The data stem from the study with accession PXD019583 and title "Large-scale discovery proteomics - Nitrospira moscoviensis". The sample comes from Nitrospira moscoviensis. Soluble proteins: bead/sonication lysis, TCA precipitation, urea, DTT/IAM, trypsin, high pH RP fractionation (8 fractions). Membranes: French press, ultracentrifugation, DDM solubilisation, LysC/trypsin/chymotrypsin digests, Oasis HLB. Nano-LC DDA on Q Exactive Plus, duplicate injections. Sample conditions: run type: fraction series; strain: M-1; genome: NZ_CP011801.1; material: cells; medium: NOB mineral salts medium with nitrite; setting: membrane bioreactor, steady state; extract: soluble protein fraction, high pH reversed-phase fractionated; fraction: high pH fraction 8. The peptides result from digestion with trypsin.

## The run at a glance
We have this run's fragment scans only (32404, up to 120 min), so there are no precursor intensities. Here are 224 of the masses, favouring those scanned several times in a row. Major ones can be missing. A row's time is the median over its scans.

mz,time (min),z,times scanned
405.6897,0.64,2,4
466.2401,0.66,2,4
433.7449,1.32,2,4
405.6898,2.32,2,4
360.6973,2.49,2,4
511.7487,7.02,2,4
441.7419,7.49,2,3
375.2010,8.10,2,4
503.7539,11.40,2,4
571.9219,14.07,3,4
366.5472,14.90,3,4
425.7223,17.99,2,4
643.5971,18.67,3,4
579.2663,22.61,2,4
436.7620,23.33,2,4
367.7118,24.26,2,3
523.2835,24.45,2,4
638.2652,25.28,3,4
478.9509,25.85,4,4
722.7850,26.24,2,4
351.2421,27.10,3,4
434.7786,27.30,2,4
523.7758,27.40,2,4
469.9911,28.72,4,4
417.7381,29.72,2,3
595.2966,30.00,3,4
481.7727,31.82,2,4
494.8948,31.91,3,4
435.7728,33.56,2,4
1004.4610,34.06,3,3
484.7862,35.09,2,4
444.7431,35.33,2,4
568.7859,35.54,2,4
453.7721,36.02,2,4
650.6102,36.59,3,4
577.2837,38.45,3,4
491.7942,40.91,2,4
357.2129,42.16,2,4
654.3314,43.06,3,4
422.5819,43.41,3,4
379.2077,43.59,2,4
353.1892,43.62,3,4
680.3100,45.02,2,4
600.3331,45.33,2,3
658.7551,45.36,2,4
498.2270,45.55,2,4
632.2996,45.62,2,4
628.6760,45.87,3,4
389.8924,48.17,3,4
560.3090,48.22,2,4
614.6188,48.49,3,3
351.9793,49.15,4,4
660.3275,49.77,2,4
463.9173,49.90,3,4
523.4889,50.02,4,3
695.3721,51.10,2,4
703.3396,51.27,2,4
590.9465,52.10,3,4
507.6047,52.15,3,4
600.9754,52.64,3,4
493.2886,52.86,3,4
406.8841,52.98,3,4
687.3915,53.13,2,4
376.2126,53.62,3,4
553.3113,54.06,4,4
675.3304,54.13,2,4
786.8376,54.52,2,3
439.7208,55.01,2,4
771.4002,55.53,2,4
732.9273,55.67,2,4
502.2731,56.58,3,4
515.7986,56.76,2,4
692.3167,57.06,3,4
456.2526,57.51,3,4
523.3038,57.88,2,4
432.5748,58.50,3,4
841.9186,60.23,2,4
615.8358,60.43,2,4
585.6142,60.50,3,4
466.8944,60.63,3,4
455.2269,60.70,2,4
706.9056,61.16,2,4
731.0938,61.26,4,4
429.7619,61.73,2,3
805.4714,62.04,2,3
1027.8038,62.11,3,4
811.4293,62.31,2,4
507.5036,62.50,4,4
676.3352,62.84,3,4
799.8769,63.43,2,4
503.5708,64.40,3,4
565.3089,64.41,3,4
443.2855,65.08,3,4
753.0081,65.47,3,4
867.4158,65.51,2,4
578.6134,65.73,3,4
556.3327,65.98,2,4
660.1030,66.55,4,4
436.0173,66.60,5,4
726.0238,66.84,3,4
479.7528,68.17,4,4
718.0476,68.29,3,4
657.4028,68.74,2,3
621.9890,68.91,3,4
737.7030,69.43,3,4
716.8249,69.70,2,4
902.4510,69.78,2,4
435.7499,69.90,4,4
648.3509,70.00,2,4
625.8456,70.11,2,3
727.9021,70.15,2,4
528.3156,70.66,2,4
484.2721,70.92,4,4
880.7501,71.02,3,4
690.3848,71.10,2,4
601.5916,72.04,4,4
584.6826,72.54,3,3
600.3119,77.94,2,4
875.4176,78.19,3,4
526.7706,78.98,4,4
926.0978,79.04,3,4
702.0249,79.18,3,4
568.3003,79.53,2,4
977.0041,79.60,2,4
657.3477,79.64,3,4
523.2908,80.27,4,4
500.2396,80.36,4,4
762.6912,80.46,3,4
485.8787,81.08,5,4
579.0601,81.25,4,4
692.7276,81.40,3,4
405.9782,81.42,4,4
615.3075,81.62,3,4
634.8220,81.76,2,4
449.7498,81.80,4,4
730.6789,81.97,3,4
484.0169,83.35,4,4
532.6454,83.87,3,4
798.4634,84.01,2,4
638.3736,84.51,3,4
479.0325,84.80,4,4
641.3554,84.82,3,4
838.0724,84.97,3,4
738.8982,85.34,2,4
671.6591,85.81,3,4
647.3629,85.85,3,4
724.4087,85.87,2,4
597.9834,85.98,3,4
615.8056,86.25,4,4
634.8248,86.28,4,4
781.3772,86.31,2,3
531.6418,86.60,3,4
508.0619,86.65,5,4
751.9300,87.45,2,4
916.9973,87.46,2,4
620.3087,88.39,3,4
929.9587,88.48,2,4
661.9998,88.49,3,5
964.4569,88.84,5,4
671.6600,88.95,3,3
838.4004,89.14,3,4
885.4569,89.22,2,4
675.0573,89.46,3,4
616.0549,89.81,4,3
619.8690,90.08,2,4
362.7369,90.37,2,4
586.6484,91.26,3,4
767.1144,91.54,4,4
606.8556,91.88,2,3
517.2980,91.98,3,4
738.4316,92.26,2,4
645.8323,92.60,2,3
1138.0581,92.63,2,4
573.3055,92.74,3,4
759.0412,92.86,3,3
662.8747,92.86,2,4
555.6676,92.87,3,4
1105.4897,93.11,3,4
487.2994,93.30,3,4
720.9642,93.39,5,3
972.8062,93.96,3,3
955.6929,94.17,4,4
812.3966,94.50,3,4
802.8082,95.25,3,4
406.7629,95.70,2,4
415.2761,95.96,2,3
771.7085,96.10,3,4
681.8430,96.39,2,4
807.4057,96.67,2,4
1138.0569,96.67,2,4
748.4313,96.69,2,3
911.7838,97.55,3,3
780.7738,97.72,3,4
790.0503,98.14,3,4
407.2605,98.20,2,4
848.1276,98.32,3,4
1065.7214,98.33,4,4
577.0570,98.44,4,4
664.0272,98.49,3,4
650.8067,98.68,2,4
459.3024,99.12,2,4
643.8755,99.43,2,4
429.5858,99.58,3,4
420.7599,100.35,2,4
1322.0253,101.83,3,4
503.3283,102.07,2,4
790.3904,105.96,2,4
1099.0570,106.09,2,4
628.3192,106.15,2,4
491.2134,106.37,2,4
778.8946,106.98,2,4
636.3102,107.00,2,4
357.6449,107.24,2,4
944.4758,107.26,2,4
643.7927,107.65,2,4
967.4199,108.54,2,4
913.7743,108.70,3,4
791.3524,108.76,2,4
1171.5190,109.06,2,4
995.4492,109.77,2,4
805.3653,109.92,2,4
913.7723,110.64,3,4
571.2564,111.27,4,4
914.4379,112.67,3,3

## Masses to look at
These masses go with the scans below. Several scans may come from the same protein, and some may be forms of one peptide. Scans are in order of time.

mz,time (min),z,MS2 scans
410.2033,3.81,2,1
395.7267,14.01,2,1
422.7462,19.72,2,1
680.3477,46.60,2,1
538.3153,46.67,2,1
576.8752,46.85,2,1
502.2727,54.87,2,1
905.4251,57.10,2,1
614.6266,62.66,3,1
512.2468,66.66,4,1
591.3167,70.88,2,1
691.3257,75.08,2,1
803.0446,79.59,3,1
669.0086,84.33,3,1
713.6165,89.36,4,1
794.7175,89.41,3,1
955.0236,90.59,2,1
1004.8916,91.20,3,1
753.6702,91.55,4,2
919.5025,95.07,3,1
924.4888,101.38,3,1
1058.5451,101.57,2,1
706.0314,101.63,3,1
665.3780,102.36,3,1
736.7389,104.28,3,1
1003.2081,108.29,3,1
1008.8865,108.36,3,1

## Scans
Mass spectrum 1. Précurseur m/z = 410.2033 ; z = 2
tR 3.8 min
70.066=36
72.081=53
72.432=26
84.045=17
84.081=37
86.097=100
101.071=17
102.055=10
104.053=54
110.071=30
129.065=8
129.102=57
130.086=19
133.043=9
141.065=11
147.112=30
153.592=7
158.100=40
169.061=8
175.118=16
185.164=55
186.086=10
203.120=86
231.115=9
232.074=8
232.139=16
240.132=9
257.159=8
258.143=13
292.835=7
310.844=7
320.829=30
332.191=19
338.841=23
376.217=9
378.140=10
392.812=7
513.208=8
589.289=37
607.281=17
Call: MVGAEGQK (0.90)
Identified fragments:
* 72.081 = V immonium
* 84.045 = E-H2O immonium
* 84.081 = K-NH3 immonium
* 101.071 = Q immonium
* 102.055 = E immonium
* 104.053 = M immonium
* 129.102 = y1-H2O
* 130.086 = y1-NH3
* 147.112 = y1
* 203.120 = a2
* 231.115 = b2
* 257.159 = y2-H2O
* 258.143 = y2-NH3
* 332.191 = y3
* 589.289 = y6

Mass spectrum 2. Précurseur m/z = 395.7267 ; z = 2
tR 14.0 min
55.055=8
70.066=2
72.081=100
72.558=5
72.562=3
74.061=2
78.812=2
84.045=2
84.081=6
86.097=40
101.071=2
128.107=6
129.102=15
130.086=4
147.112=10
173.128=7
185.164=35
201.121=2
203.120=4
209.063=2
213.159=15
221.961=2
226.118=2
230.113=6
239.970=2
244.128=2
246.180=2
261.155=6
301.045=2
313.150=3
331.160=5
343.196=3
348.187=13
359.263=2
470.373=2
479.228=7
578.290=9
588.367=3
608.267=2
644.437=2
Call: VLVMSNK (0.99)
Identified fragments:
* 72.081 = V immonium
* 84.081 = K-NH3 immonium
* 86.097 = L/I immonium
* 129.102 = y1-H2O
* 130.086 = y1-NH3
* 147.112 = y1
* 185.164 = a2
* 213.159 = b2
* 244.128 = y2-NH3
* 261.155 = y2
* 331.160 = y3-NH3
* 348.187 = y3
* 479.228 = y4
* 578.290 = y5

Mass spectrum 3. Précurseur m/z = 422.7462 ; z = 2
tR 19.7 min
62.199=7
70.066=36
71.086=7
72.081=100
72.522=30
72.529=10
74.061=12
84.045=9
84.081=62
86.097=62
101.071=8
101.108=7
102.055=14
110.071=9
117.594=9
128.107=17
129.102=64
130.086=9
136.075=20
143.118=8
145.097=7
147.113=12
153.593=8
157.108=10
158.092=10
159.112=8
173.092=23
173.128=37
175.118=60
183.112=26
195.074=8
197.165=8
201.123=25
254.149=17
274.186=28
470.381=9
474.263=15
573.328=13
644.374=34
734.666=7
Call: VTAVLADR (0.95)
Identified fragments:
* 72.081 = V immonium
* 74.061 = T immonium
* 86.097 = L/I immonium
* 145.097 = internal TA-CO
* 157.108 = y1-H2O
* 158.092 = y1-NH3
* 173.092 = internal TA
* 173.128 = a2
* 175.118 = y1
* 183.112 = b2-H2O
* 201.123 = b2
* 254.149 = b3-H2O
* 474.263 = y4
* 573.328 = y5
* 644.374 = y6

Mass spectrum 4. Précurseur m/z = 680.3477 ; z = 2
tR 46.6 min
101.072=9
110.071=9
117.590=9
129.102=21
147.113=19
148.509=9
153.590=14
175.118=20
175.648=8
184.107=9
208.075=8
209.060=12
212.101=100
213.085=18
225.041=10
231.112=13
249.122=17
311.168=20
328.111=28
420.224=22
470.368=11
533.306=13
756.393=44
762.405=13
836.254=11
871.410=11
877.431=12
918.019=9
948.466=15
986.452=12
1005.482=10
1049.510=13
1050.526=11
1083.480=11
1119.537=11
Call: PNVTADSAALC(cam)LK (0.99)
Identified fragments:
* 129.102 = y1-H2O
* 147.113 = y1
* 184.107 = a2
* 212.101 = b2
* 311.168 = b3
* 420.224 = y3
* 533.306 = y4
* 762.405 = y7
* 877.431 = y8
* 948.466 = y9
* 1049.510 = y10
* 1083.480 = b11-NH3

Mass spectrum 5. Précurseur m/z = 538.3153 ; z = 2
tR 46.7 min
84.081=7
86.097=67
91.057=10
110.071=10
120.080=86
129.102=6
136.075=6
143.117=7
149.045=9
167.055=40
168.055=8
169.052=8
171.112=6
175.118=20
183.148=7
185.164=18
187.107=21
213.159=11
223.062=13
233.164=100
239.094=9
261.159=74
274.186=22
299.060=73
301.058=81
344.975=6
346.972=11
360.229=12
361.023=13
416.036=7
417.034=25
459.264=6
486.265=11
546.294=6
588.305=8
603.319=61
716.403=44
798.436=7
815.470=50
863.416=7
Call: FIVLGSGQVR (0.99)
Identified fragments:
* 86.097 = L/I immonium
* 120.080 = F immonium
* 143.117 = internal LG-CO
* 171.112 = internal LG
* 175.118 = y1
* 185.164 = internal IV-CO
* 213.159 = internal IV
* 233.164 = a2
* 261.159 = b2
* 274.186 = y2
* 360.229 = b3
* 459.264 = y4
* 546.294 = y5
* 603.319 = y6
* 716.403 = y7
* 798.436 = y8-NH3
* 815.470 = y8

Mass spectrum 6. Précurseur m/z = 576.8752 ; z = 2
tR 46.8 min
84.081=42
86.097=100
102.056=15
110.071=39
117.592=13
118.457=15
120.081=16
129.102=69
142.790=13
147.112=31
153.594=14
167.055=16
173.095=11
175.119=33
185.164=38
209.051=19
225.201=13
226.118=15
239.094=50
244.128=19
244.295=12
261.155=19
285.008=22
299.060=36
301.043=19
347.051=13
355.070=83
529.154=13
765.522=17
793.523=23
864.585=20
Call: RIPVLTLVNK (0.75)
Identified fragments:
* 84.081 = K-NH3 immonium
* 86.097 = L/I immonium
* 129.102 = y1-H2O
* 147.112 = y1
* 244.128 = y2-NH3
* 261.155 = y2
* 793.523 = b7

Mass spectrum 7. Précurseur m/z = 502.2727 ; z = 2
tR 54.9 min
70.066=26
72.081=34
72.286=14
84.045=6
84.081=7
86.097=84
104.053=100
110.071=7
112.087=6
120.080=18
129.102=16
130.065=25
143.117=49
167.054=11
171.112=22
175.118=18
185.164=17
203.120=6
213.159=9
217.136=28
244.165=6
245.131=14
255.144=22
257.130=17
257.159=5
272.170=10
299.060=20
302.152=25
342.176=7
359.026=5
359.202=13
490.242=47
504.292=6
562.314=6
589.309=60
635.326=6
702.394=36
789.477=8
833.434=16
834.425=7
Call: GLMLVMSPR (0.99)
Identified fragments:
* 70.066 = P immonium
* 72.081 = V immonium
* 86.097 = L/I immonium
* 104.053 = M immonium
* 112.087 = R-NH3 immonium
* 143.117 = a2
* 171.112 = b2
* 175.118 = y1
* 185.164 = internal LV-CO
* 213.159 = internal LV
* 217.136 = internal LM-CO
* 245.131 = internal LM
* 255.144 = y2-NH3
* 272.170 = y2
* 302.152 = b3
* 342.176 = y3-NH3
* 359.202 = y3
* 490.242 = y4
* 589.309 = y5
* 702.394 = y6
* 833.434 = y7

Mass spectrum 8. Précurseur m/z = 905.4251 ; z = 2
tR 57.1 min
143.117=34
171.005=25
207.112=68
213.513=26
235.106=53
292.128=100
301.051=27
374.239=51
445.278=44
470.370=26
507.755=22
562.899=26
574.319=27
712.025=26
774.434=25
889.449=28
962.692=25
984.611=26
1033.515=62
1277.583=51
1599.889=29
Call: AYGLQDEGSDTVEANLK (0.99)
Identified fragments:
* 207.112 = a2
* 235.106 = b2
* 292.128 = b3
* 374.239 = y3
* 445.278 = y4
* 574.319 = y5
* 774.434 = y7
* 1033.515 = y10
* 1277.583 = y12

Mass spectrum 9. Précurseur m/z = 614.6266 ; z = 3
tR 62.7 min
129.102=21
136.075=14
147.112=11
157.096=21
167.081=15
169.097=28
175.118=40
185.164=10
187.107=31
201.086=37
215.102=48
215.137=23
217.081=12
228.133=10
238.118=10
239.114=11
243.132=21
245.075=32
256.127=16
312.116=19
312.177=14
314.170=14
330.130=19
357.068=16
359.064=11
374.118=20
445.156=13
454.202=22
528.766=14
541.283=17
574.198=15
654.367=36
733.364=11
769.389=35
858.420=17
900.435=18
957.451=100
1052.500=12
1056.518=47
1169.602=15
Call: VDEEAEIVGMDLTQHR (0.99)
Identified fragments:
* 129.102 = internal VG-CO
* 157.096 = internal VG
* 175.118 = y1
* 187.107 = a2
* 201.086 = internal EA
* 215.102 = b2
* 215.137 = internal LT
* 217.081 = internal DE-CO
* 243.132 = internal EI
* 245.075 = internal DE
* 312.116 = internal EEA-H2O
* 312.177 = y2
* 314.170 = internal AEI
* 330.130 = internal EEA
* 374.118 = internal DEE
* 445.156 = internal DEEA
* 528.766 = y9++
* 541.283 = y4
* 654.367 = y5
* 769.389 = y6
* 900.435 = y7
* 957.451 = y8
* 1056.518 = y9
* 1169.602 = y10

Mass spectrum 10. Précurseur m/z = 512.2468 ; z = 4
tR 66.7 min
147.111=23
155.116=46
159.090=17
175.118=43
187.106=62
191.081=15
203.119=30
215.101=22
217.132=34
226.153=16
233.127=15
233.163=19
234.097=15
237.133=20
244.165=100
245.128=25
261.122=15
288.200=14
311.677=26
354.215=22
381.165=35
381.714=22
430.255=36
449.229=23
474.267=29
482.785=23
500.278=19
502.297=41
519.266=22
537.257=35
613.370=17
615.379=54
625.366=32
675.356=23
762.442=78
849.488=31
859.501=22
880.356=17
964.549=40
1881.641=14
Call: GWHVGIC(cam)DMDIHGPNIPK (0.90)
Identified fragments:
* 147.111 = y1
* 159.090 = W immonium
* 226.153 = y2-H2O
* 244.165 = y2
* 381.165 = b3
* 381.714 = y7++
* 537.257 = b5
* 625.366 = y6

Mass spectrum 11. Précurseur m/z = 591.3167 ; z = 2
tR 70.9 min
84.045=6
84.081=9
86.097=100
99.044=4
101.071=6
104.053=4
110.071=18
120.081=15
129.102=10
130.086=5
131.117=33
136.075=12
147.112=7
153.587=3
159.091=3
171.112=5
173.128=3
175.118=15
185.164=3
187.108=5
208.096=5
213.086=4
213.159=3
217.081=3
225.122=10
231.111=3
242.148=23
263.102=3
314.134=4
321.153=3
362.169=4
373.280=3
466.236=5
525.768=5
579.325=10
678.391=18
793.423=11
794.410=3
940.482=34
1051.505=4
Call: LQFDVLQYR (0.99)
Identified fragments:
* 84.045 = Q-NH3 immonium
* 86.097 = L/I immonium
* 101.071 = Q immonium
* 120.081 = F immonium
* 136.075 = Y immonium
* 175.118 = y1
* 185.164 = internal VL-CO
* 213.159 = internal VL
* 225.122 = b2-NH3
* 242.148 = b2
* 263.102 = internal FD
* 321.153 = y2-NH3
* 362.169 = internal FDV
* 466.236 = y3
* 525.768 = y8-H2O++
* 579.325 = y4
* 678.391 = y5
* 793.423 = y6
* 940.482 = y7
* 1051.505 = y8-NH3

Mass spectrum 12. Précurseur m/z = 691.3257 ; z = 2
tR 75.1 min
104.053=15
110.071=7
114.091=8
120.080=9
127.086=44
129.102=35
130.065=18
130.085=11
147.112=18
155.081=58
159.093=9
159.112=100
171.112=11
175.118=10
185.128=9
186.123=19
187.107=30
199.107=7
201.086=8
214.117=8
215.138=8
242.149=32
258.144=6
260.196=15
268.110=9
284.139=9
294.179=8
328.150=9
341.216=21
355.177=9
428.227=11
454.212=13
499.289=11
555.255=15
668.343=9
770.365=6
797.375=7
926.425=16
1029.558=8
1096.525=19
Call: GPMGLEELTC(cam)FK (0.99)
Identified fragments:
* 104.053 = M immonium
* 120.080 = F immonium
* 127.086 = a2
* 129.102 = y1-H2O
* 130.085 = y1-NH3
* 147.112 = y1
* 155.081 = b2
* 268.110 = b3-H2O
* 294.179 = y2
* 454.212 = y3
* 555.255 = y4
* 668.343 = y5
* 797.375 = y6
* 926.425 = y7
* 1096.525 = y9

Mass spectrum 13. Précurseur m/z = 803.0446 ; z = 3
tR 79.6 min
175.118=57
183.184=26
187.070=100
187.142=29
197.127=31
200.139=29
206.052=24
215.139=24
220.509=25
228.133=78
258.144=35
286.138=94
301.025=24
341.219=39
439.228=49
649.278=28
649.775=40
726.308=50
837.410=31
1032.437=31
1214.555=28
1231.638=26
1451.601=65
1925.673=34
Call: DAVINLLDTPGHQDFSEDTYR as its M+1 isotope (0.90)
Identified fragments:
* 175.118 = y1
* 187.070 = b2
* 200.139 = internal IN-CO
* 228.133 = internal IN
* 258.144 = a3
* 286.138 = b3
* 341.219 = internal INL
* 439.228 = y3
* 649.278 = y10++
* 649.775 = y10++ M+1
* 726.308 = y12++
* 1451.601 = y12

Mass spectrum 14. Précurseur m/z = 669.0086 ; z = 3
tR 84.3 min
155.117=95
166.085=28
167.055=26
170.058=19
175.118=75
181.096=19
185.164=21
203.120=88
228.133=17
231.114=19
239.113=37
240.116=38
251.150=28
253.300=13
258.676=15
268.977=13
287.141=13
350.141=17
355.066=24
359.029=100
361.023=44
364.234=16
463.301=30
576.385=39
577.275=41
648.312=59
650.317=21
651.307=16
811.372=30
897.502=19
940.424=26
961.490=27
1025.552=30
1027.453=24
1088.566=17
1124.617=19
Call: HLLVIGPTFSEYAAAMER (0.99)
Identified fragments:
* 175.118 = y1
* 251.150 = b2
* 364.234 = b3
* 463.301 = b4
* 576.385 = b5
* 577.275 = y5
* 648.312 = y6
* 811.372 = y7
* 940.424 = y8
* 1027.453 = y9

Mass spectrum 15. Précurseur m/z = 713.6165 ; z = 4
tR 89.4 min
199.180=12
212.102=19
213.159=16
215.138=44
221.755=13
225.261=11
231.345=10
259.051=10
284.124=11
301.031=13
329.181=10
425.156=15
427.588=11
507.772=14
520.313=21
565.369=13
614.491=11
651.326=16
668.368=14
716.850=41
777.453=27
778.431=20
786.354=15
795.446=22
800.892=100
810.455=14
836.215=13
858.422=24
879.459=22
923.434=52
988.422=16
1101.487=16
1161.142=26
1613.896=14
Call: EIVKLPDPLGGMPAMWTRPNGMQVGR as its M+1 isotope (0.90)
Identified fragments:
* 212.102 = internal PN
* 213.159 = internal IV
* 215.138 = a2
* 507.772 = y9++
* 565.369 = b5-H2O
* 651.326 = y11++
* 716.850 = y12++
* 777.453 = b7-H2O
* 778.431 = b7-NH3
* 795.446 = b7
* 800.892 = y14++
* 858.422 = y8
* 923.434 = y17++

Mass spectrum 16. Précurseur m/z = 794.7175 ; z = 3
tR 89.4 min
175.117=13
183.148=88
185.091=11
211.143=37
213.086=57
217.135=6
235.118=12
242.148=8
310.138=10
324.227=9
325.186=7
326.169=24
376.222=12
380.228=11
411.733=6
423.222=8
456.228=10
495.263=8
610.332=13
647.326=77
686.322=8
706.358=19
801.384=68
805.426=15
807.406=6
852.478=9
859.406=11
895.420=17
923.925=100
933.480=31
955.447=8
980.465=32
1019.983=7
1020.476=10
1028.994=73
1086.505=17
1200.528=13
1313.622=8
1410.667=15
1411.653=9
Call: LPDPLGGMPAMWTRPN(deam)GMQVGR (0.90)
Identified fragments:
* 175.117 = y1
* 183.148 = a2
* 185.091 = internal PD-CO
* 211.143 = b2
* 213.086 = internal PD
* 310.138 = internal PDP
* 325.186 = internal PLGG
* 326.169 = b3
* 423.222 = b4
* 456.228 = internal PLGGM
* 647.326 = y6
* 801.384 = y14++
* 859.406 = y8
* 895.420 = y16++
* 923.925 = y17++
* 980.465 = y18++
* 1019.983 = y19-H2O++
* 1020.476 = y19-NH3++
* 1028.994 = y19++
* 1086.505 = y20++

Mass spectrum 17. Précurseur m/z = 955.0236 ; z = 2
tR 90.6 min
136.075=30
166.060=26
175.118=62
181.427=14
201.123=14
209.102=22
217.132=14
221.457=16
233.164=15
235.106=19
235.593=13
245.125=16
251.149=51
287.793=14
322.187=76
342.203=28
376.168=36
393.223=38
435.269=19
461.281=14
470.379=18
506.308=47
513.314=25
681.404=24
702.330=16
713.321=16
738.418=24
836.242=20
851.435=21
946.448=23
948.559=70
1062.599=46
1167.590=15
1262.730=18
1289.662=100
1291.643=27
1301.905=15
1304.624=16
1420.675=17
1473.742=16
Call: LIDFSASINPLGPAPGALR (0.90)
Identified fragments:
* 175.118 = y1
* 342.203 = b3
* 513.314 = y5
* 681.404 = y7
* 738.418 = y8
* 948.559 = y10
* 1062.599 = y11
* 1262.730 = y13

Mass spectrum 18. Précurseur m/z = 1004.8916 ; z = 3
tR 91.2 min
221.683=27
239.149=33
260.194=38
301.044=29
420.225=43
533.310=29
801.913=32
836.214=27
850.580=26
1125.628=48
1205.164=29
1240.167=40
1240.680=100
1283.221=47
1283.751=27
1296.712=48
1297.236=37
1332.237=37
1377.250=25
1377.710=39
Call: VRVPIGVIGIIYESRPNVTADSAALC(cam)LK as its M+1 isotope (0.60)
Identified fragments:
* 239.149 = b2-NH3
* 260.194 = y2
* 420.225 = y3
* 533.310 = y4
* 801.913 = y15++
* 1125.628 = b21++
* 1240.167 = b24++
* 1296.712 = b25++

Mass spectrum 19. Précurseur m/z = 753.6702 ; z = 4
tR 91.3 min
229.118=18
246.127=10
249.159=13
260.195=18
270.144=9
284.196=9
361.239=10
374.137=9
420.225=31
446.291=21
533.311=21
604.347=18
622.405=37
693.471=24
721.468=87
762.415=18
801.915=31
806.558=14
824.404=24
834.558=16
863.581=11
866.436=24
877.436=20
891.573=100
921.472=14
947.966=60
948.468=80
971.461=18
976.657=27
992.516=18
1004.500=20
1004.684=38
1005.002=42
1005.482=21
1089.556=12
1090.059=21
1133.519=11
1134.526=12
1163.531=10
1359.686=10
Against scan 4, the neutral mass is about 1651.97 Da heavier. Recurring here: scan 4's y3, y4, y7, y8 and y9.
Call: VRVPIGVIGIIYESRPNVTADSAALC(cam)LK (0.99)
Identified fragments:
* 260.195 = y2
* 284.196 = internal IGI
* 361.239 = b7++
* 420.225 = y3
* 446.291 = b9++
* 533.311 = y4
* 604.347 = y5
* 622.405 = b6
* 693.471 = a7
* 721.468 = b7
* 762.415 = y7
* 801.915 = y15++
* 806.558 = a8
* 834.558 = b8
* 863.581 = a9
* 866.436 = y16++
* 877.436 = y8
* 891.573 = b9
* 947.966 = y17++
* 948.468 = y9
* 1004.500 = y18++
* 1005.002 = y18++ M+1
* 1089.556 = y20++
* 1090.059 = y20++ M+1
* 1359.686 = y13

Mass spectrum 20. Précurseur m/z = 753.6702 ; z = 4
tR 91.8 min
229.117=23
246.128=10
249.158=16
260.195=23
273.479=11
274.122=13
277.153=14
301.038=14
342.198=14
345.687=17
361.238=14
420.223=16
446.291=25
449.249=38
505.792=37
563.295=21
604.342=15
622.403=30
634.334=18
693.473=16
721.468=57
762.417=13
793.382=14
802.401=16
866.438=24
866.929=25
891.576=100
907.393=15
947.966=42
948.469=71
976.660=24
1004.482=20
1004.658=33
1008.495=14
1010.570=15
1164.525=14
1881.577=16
Same precursor as scan 19 and at about the same time. The peaks in common include that scan's b9++, y2, y3, y5, y7, y9, y16++ and y17++.
Call: VRVPIGVIGIIYESRPNVTADSAALC(cam)LK (0.90)
Identified fragments:
* 246.128 = internal LC(cam)-CO
* 249.158 = internal IY-CO
* 260.195 = y2
* 274.122 = internal LC(cam)
* 277.153 = internal IY
* 361.238 = b7++
* 420.223 = y3
* 446.291 = b9++
* 604.342 = y5
* 622.403 = b6
* 693.473 = a7
* 721.468 = b7
* 762.417 = y7
* 866.438 = y16++
* 891.576 = b9
* 947.966 = y17++
* 948.469 = y9
* 976.660 = a10
* 1004.658 = b10

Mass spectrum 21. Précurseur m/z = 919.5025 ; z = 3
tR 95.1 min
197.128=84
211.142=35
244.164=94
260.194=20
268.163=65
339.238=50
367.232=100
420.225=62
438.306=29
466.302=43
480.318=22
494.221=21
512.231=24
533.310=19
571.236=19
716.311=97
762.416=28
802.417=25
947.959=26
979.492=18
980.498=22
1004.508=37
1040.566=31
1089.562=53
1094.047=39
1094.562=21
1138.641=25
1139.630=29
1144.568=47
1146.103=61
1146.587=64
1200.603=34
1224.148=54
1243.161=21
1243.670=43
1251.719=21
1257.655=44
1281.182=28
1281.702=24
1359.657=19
Against scan 19, the neutral mass is about 255.17 Da lighter. The peaks in common include scan 19's y2, y3, y4, y7, y17++, y18++ and y20++. Moved by the same mass: scan 19's b6 to 367.232 (b4 here), b7 to 466.302 (b5 here).
Call: VPIGVIGIIYESRPNVTADSAALC(cam)LK (0.90)
Identified fragments:
* 197.128 = b2
* 260.194 = y2
* 268.163 = internal PIG
* 339.238 = a4
* 367.232 = b4
* 420.225 = y3
* 438.306 = a5
* 466.302 = b5
* 480.318 = internal PIGVI
* 533.310 = y4
* 762.416 = y7
* 947.959 = y17++
* 1004.508 = y18++
* 1089.562 = y20++
* 1146.103 = y21++
* 1224.148 = y23++

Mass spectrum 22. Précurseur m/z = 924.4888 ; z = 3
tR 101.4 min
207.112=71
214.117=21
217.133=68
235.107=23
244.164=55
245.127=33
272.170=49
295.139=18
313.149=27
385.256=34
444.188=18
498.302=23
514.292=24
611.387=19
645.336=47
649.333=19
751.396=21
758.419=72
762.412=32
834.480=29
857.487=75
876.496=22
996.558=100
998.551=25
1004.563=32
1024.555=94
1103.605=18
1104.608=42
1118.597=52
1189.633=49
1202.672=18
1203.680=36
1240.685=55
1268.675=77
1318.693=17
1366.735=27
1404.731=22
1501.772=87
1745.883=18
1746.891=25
Call: LLDRLPGC(cam)VPFPSQANFVLMELPR as its M+2 isotope (0.99)
Identified fragments:
* 217.133 = internal PF-CO
* 245.127 = internal PF
* 272.170 = y2
* 295.139 = internal PSQ-H2O
* 313.149 = internal PSQ
* 385.256 = y3
* 498.302 = b4
* 514.292 = y4
* 611.387 = b5
* 645.336 = y5
* 751.396 = y13++
* 758.419 = y6
* 857.487 = y7
* 996.558 = a9
* 1004.563 = y8
* 1024.555 = b9
* 1103.605 = b10-H2O
* 1104.608 = b10-H2O M+1
* 1118.597 = y9
* 1189.633 = y10
* 1240.685 = a11
* 1268.675 = b11
* 1404.731 = y12
* 1501.772 = y13
* 1745.883 = y15
* 1746.891 = y15 M+1

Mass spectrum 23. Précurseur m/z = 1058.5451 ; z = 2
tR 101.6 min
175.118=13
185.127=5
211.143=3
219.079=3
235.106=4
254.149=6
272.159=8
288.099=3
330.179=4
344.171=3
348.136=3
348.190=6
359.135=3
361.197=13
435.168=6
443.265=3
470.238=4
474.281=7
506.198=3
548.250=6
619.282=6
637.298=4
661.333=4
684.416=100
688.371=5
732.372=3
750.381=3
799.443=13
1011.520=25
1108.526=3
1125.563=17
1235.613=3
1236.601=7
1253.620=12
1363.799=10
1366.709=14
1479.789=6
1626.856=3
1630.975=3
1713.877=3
Call: IASMSFLLQNPDDPIIWR (0.99)
Identified fragments:
* 175.118 = y1
* 185.127 = b2
* 211.143 = internal PI
* 219.079 = internal SM
* 235.106 = internal SF
* 254.149 = b3-H2O
* 272.159 = b3
* 330.179 = internal SFL-H2O
* 344.171 = y2-NH3
* 348.190 = internal SFL
* 361.197 = y2
* 474.281 = y3
* 619.282 = b6-H2O
* 637.298 = b6
* 684.416 = y5
* 732.372 = b7-H2O
* 750.381 = b7
* 799.443 = y6
* 1011.520 = y8
* 1108.526 = y9-NH3
* 1125.563 = y9
* 1235.613 = y10-H2O
* 1236.601 = y10-NH3
* 1253.620 = y10
* 1366.709 = y11
* 1479.789 = y12
* 1626.856 = y13
* 1713.877 = y14

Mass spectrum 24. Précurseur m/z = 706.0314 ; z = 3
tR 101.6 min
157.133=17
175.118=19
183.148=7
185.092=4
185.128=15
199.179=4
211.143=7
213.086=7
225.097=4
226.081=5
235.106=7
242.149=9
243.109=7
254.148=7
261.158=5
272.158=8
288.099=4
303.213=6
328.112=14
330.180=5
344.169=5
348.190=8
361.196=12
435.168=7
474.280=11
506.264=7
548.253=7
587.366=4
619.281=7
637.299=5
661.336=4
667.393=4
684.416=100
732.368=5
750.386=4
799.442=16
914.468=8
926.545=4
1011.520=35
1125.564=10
The same neutral mass as scan 23, at another charge and at about the same time. Recurring here: scan 23's b7, y1, y2, y3, y5, y6, y8 and y9.
Call: IASMSFLLQNPDDPIIWR (0.99)
Identified fragments:
* 157.133 = a2
* 175.118 = y1
* 183.148 = internal PI-CO
* 185.092 = internal PD-CO
* 185.128 = b2
* 211.143 = internal PI
* 213.086 = internal PD
* 235.106 = internal SF
* 242.149 = internal LQ
* 243.109 = internal QN
* 254.148 = b3-H2O
* 261.158 = internal FL
* 272.158 = b3
* 328.112 = internal PDD
* 330.180 = internal SFL-H2O
* 344.169 = y2-NH3
* 348.190 = internal SFL
* 361.196 = y2
* 474.280 = y3
* 506.264 = y8++
* 587.366 = y4
* 637.299 = b6
* 667.393 = y5-NH3
* 684.416 = y5
* 732.368 = b7-H2O
* 750.386 = b7
* 799.442 = y6
* 914.468 = y7
* 1011.520 = y8
* 1125.564 = y9

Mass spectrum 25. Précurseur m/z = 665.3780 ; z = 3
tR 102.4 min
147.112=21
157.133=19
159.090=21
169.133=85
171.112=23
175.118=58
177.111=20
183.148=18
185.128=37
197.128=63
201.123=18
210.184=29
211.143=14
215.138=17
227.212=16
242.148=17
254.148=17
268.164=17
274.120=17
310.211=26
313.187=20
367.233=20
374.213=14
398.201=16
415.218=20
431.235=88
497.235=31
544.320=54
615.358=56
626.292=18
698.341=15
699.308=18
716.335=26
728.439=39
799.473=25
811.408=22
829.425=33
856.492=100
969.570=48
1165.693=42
Call: QSGGIAMALPVLGALALGAQR (0.99)
Identified fragments:
* 157.133 = internal IA-CO
* 169.133 = internal PV-CO
* 171.112 = internal GI
* 175.118 = y1
* 183.148 = internal LP-CO
* 185.128 = internal IA
* 197.128 = internal PV
* 211.143 = internal LP
* 242.148 = internal GIA
* 274.120 = internal AMA
* 310.211 = internal LPV
* 313.187 = internal GALA
* 367.233 = internal PVLG
* 374.213 = y3
* 431.235 = y4
* 497.235 = b6-NH3
* 544.320 = y5
* 615.358 = y6
* 698.341 = b8-H2O
* 699.308 = b8-NH3
* 716.335 = b8
* 728.439 = y7
* 799.473 = y8
* 811.408 = b9-H2O
* 829.425 = b9
* 856.492 = y9
* 969.570 = y10
* 1165.693 = y12

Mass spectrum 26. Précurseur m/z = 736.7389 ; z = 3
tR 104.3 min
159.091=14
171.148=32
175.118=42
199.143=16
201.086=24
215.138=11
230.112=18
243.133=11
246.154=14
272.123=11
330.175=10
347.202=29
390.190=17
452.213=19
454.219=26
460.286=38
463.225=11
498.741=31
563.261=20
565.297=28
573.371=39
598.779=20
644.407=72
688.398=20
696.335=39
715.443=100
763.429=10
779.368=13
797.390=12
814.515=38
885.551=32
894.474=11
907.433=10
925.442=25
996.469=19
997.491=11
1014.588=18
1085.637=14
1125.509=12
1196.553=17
Call: VVPPQELMTQAEAVAALITAR (0.99)
Identified fragments:
* 171.148 = a2
* 175.118 = y1
* 199.143 = b2
* 201.086 = internal AE
* 215.138 = internal IT
* 230.112 = internal TQ
* 243.133 = internal EL
* 246.154 = y2
* 272.123 = internal AEA
* 330.175 = y3-NH3
* 347.202 = y3
* 452.213 = internal PPQE
* 460.286 = y4
* 565.297 = internal PPQEL
* 573.371 = y5
* 644.407 = y6
* 696.335 = internal PPQELM
* 715.443 = y7
* 763.429 = b7
* 814.515 = y8
* 885.551 = y9
* 894.474 = b8
* 1014.588 = y10
* 1085.637 = y11

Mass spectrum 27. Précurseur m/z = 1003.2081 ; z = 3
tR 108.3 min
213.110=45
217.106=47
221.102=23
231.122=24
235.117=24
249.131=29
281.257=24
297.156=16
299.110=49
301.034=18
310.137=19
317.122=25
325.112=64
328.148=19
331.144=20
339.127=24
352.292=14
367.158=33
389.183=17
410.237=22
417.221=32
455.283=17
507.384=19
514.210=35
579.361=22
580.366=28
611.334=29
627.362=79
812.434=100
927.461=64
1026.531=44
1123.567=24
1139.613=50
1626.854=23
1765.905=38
Call: STVLDLLMGLVVPTEGEILVDGQPIAGNR as its M+1 isotope (0.90)
Identified fragments:
* 310.137 = internal PTE-H2O
* 328.148 = internal PTE
* 410.237 = internal QPIA
* 417.221 = y4
* 455.283 = internal LDLL
* 514.210 = internal PTEGE
* 611.334 = b6-H2O
* 627.362 = y6
* 812.434 = y8
* 927.461 = y9
* 1026.531 = y10
* 1139.613 = y11
* 1765.905 = y17

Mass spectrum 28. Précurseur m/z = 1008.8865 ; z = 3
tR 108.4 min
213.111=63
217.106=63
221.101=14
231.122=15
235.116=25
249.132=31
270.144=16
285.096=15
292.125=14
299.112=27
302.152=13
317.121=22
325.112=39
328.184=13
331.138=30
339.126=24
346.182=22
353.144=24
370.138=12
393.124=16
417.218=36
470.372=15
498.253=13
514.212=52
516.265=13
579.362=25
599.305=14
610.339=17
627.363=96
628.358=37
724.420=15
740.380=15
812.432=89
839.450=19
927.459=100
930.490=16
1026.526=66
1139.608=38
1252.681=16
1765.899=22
Call: STVLDLLM(ox)GLVVPTEGEILVDGQPIAGNR as its M+2 isotope (0.90)
Identified fragments:
* 270.144 = b3-H2O
* 328.184 = internal VLD
* 346.182 = y3
* 417.218 = y4
* 498.253 = b5-H2O
* 514.212 = internal PTEGE
* 516.265 = b5
* 724.420 = b7-H2O
* 812.432 = y8
* 927.459 = y9
* 1026.526 = y10
* 1139.608 = y11
* 1765.899 = y17

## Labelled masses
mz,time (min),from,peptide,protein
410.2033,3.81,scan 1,MVGAEGQK,nubp
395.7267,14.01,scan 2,VLVMSNK,nubp
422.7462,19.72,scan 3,VTAVLADR,cobD
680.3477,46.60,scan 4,PNVTADSAALC(cam)LK,proA
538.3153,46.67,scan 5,FIVLGSGQVR,proA
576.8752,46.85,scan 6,RIPVLTLVNK (uncertain),"prfC, if the peptide is right"
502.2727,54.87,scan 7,GLMLVMSPR,amtB
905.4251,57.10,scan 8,AYGLQDEGSDTVEANLK,ribBA
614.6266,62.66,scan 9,VDEEAEIVGMDLTQHR,amtB
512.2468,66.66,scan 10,GWHVGIC(cam)DMDIHGPNIPK,nubp
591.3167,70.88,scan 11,LQFDVLQYR,prfC
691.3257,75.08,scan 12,GPMGLEELTC(cam)FK,proA
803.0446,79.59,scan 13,DAVINLLDTPGHQDFSEDTYR as its M+1 isotope,prfC
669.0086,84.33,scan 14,HLLVIGPTFSEYAAAMER,cobD
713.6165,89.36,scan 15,EIVKLPDPLGGMPAMWTRPNGMQVGR as its M+1 isotope,proA
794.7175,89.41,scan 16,LPDPLGGMPAMWTRPN(deam)GMQVGR,proA
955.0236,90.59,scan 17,LIDFSASINPLGPAPGALR,cobD
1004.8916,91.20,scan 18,VRVPIGVIGIIYESRPNVTADSAALC(cam)LK as its M+1 isotope (uncertain),"proA, if the peptide is right"
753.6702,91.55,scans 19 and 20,VRVPIGVIGIIYESRPNVTADSAALC(cam)LK,proA
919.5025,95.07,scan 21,VPIGVIGIIYESRPNVTADSAALC(cam)LK,proA
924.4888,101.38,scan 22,LLDRLPGC(cam)VPFPSQANFVLMELPR as its M+2 isotope,cobD
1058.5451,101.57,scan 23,IASMSFLLQNPDDPIIWR,nubp
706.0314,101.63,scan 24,IASMSFLLQNPDDPIIWR,nubp
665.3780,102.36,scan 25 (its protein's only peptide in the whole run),QSGGIAMALPVLGALALGAQR,ABC transporter related protein (A0A0K2GG29) (rests on one peptide)
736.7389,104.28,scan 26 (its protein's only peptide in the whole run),VVPPQELMTQAEAVAALITAR,fadB (rests on one peptide)
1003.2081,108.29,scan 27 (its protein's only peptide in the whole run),STVLDLLMGLVVPTEGEILVDGQPIAGNR as its M+1 isotope,ABC transporter related protein (A0A0K2GG29) (rests on one peptide)
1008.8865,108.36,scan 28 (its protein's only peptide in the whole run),STVLDLLM(ox)GLVVPTEGEILVDGQPIAGNR as its M+2 isotope,ABC transporter related protein (A0A0K2GG29) (rests on one peptide)

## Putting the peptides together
- Scans 1, 2, 10, 23 and 24: 4 peptides of Iron-sulfur cluster carrier protein (nubp, A0A0K2GGU8). These scans cover residues 57-63, 83-108 and 127-144 of its 319 residues.
- Scans 3, 14, 17 and 22: 4 peptides of threonine-phosphate decarboxylase (cobD, A0A0K2GBD4). These scans cover residues 29-47, 102-119, 124-131 and 293-316 of its 372 residues.
- Scans 4, 5, 12, 15, 16, 19, 20 and 21: 7 peptides of Gamma-glutamyl phosphate reductase (proA, A0A0K2GFW8). These scans cover residues 106-159 and 415-436 of its 437 residues. Scan 18 may belong here too.
- Scans 7 and 9: 2 peptides of Ammonium transporter Amt (amtB, A0A0K2G9R0). These scans cover residues 357-381 of its 387 residues.
- Scans 11 and 13: 2 peptides of Peptide chain release factor 3 (prfC, A0A0K2GBV2). These scans cover residues 94-114 and 463-471 of its 542 residues. Scan 6 may belong here too.
- Scans 25, 27 and 28: 2 peptides of ABC transporter related protein (NITMOv2_3508, A0A0K2GG29). These scans cover residues 294-314 and 406-434 of its 605 residues.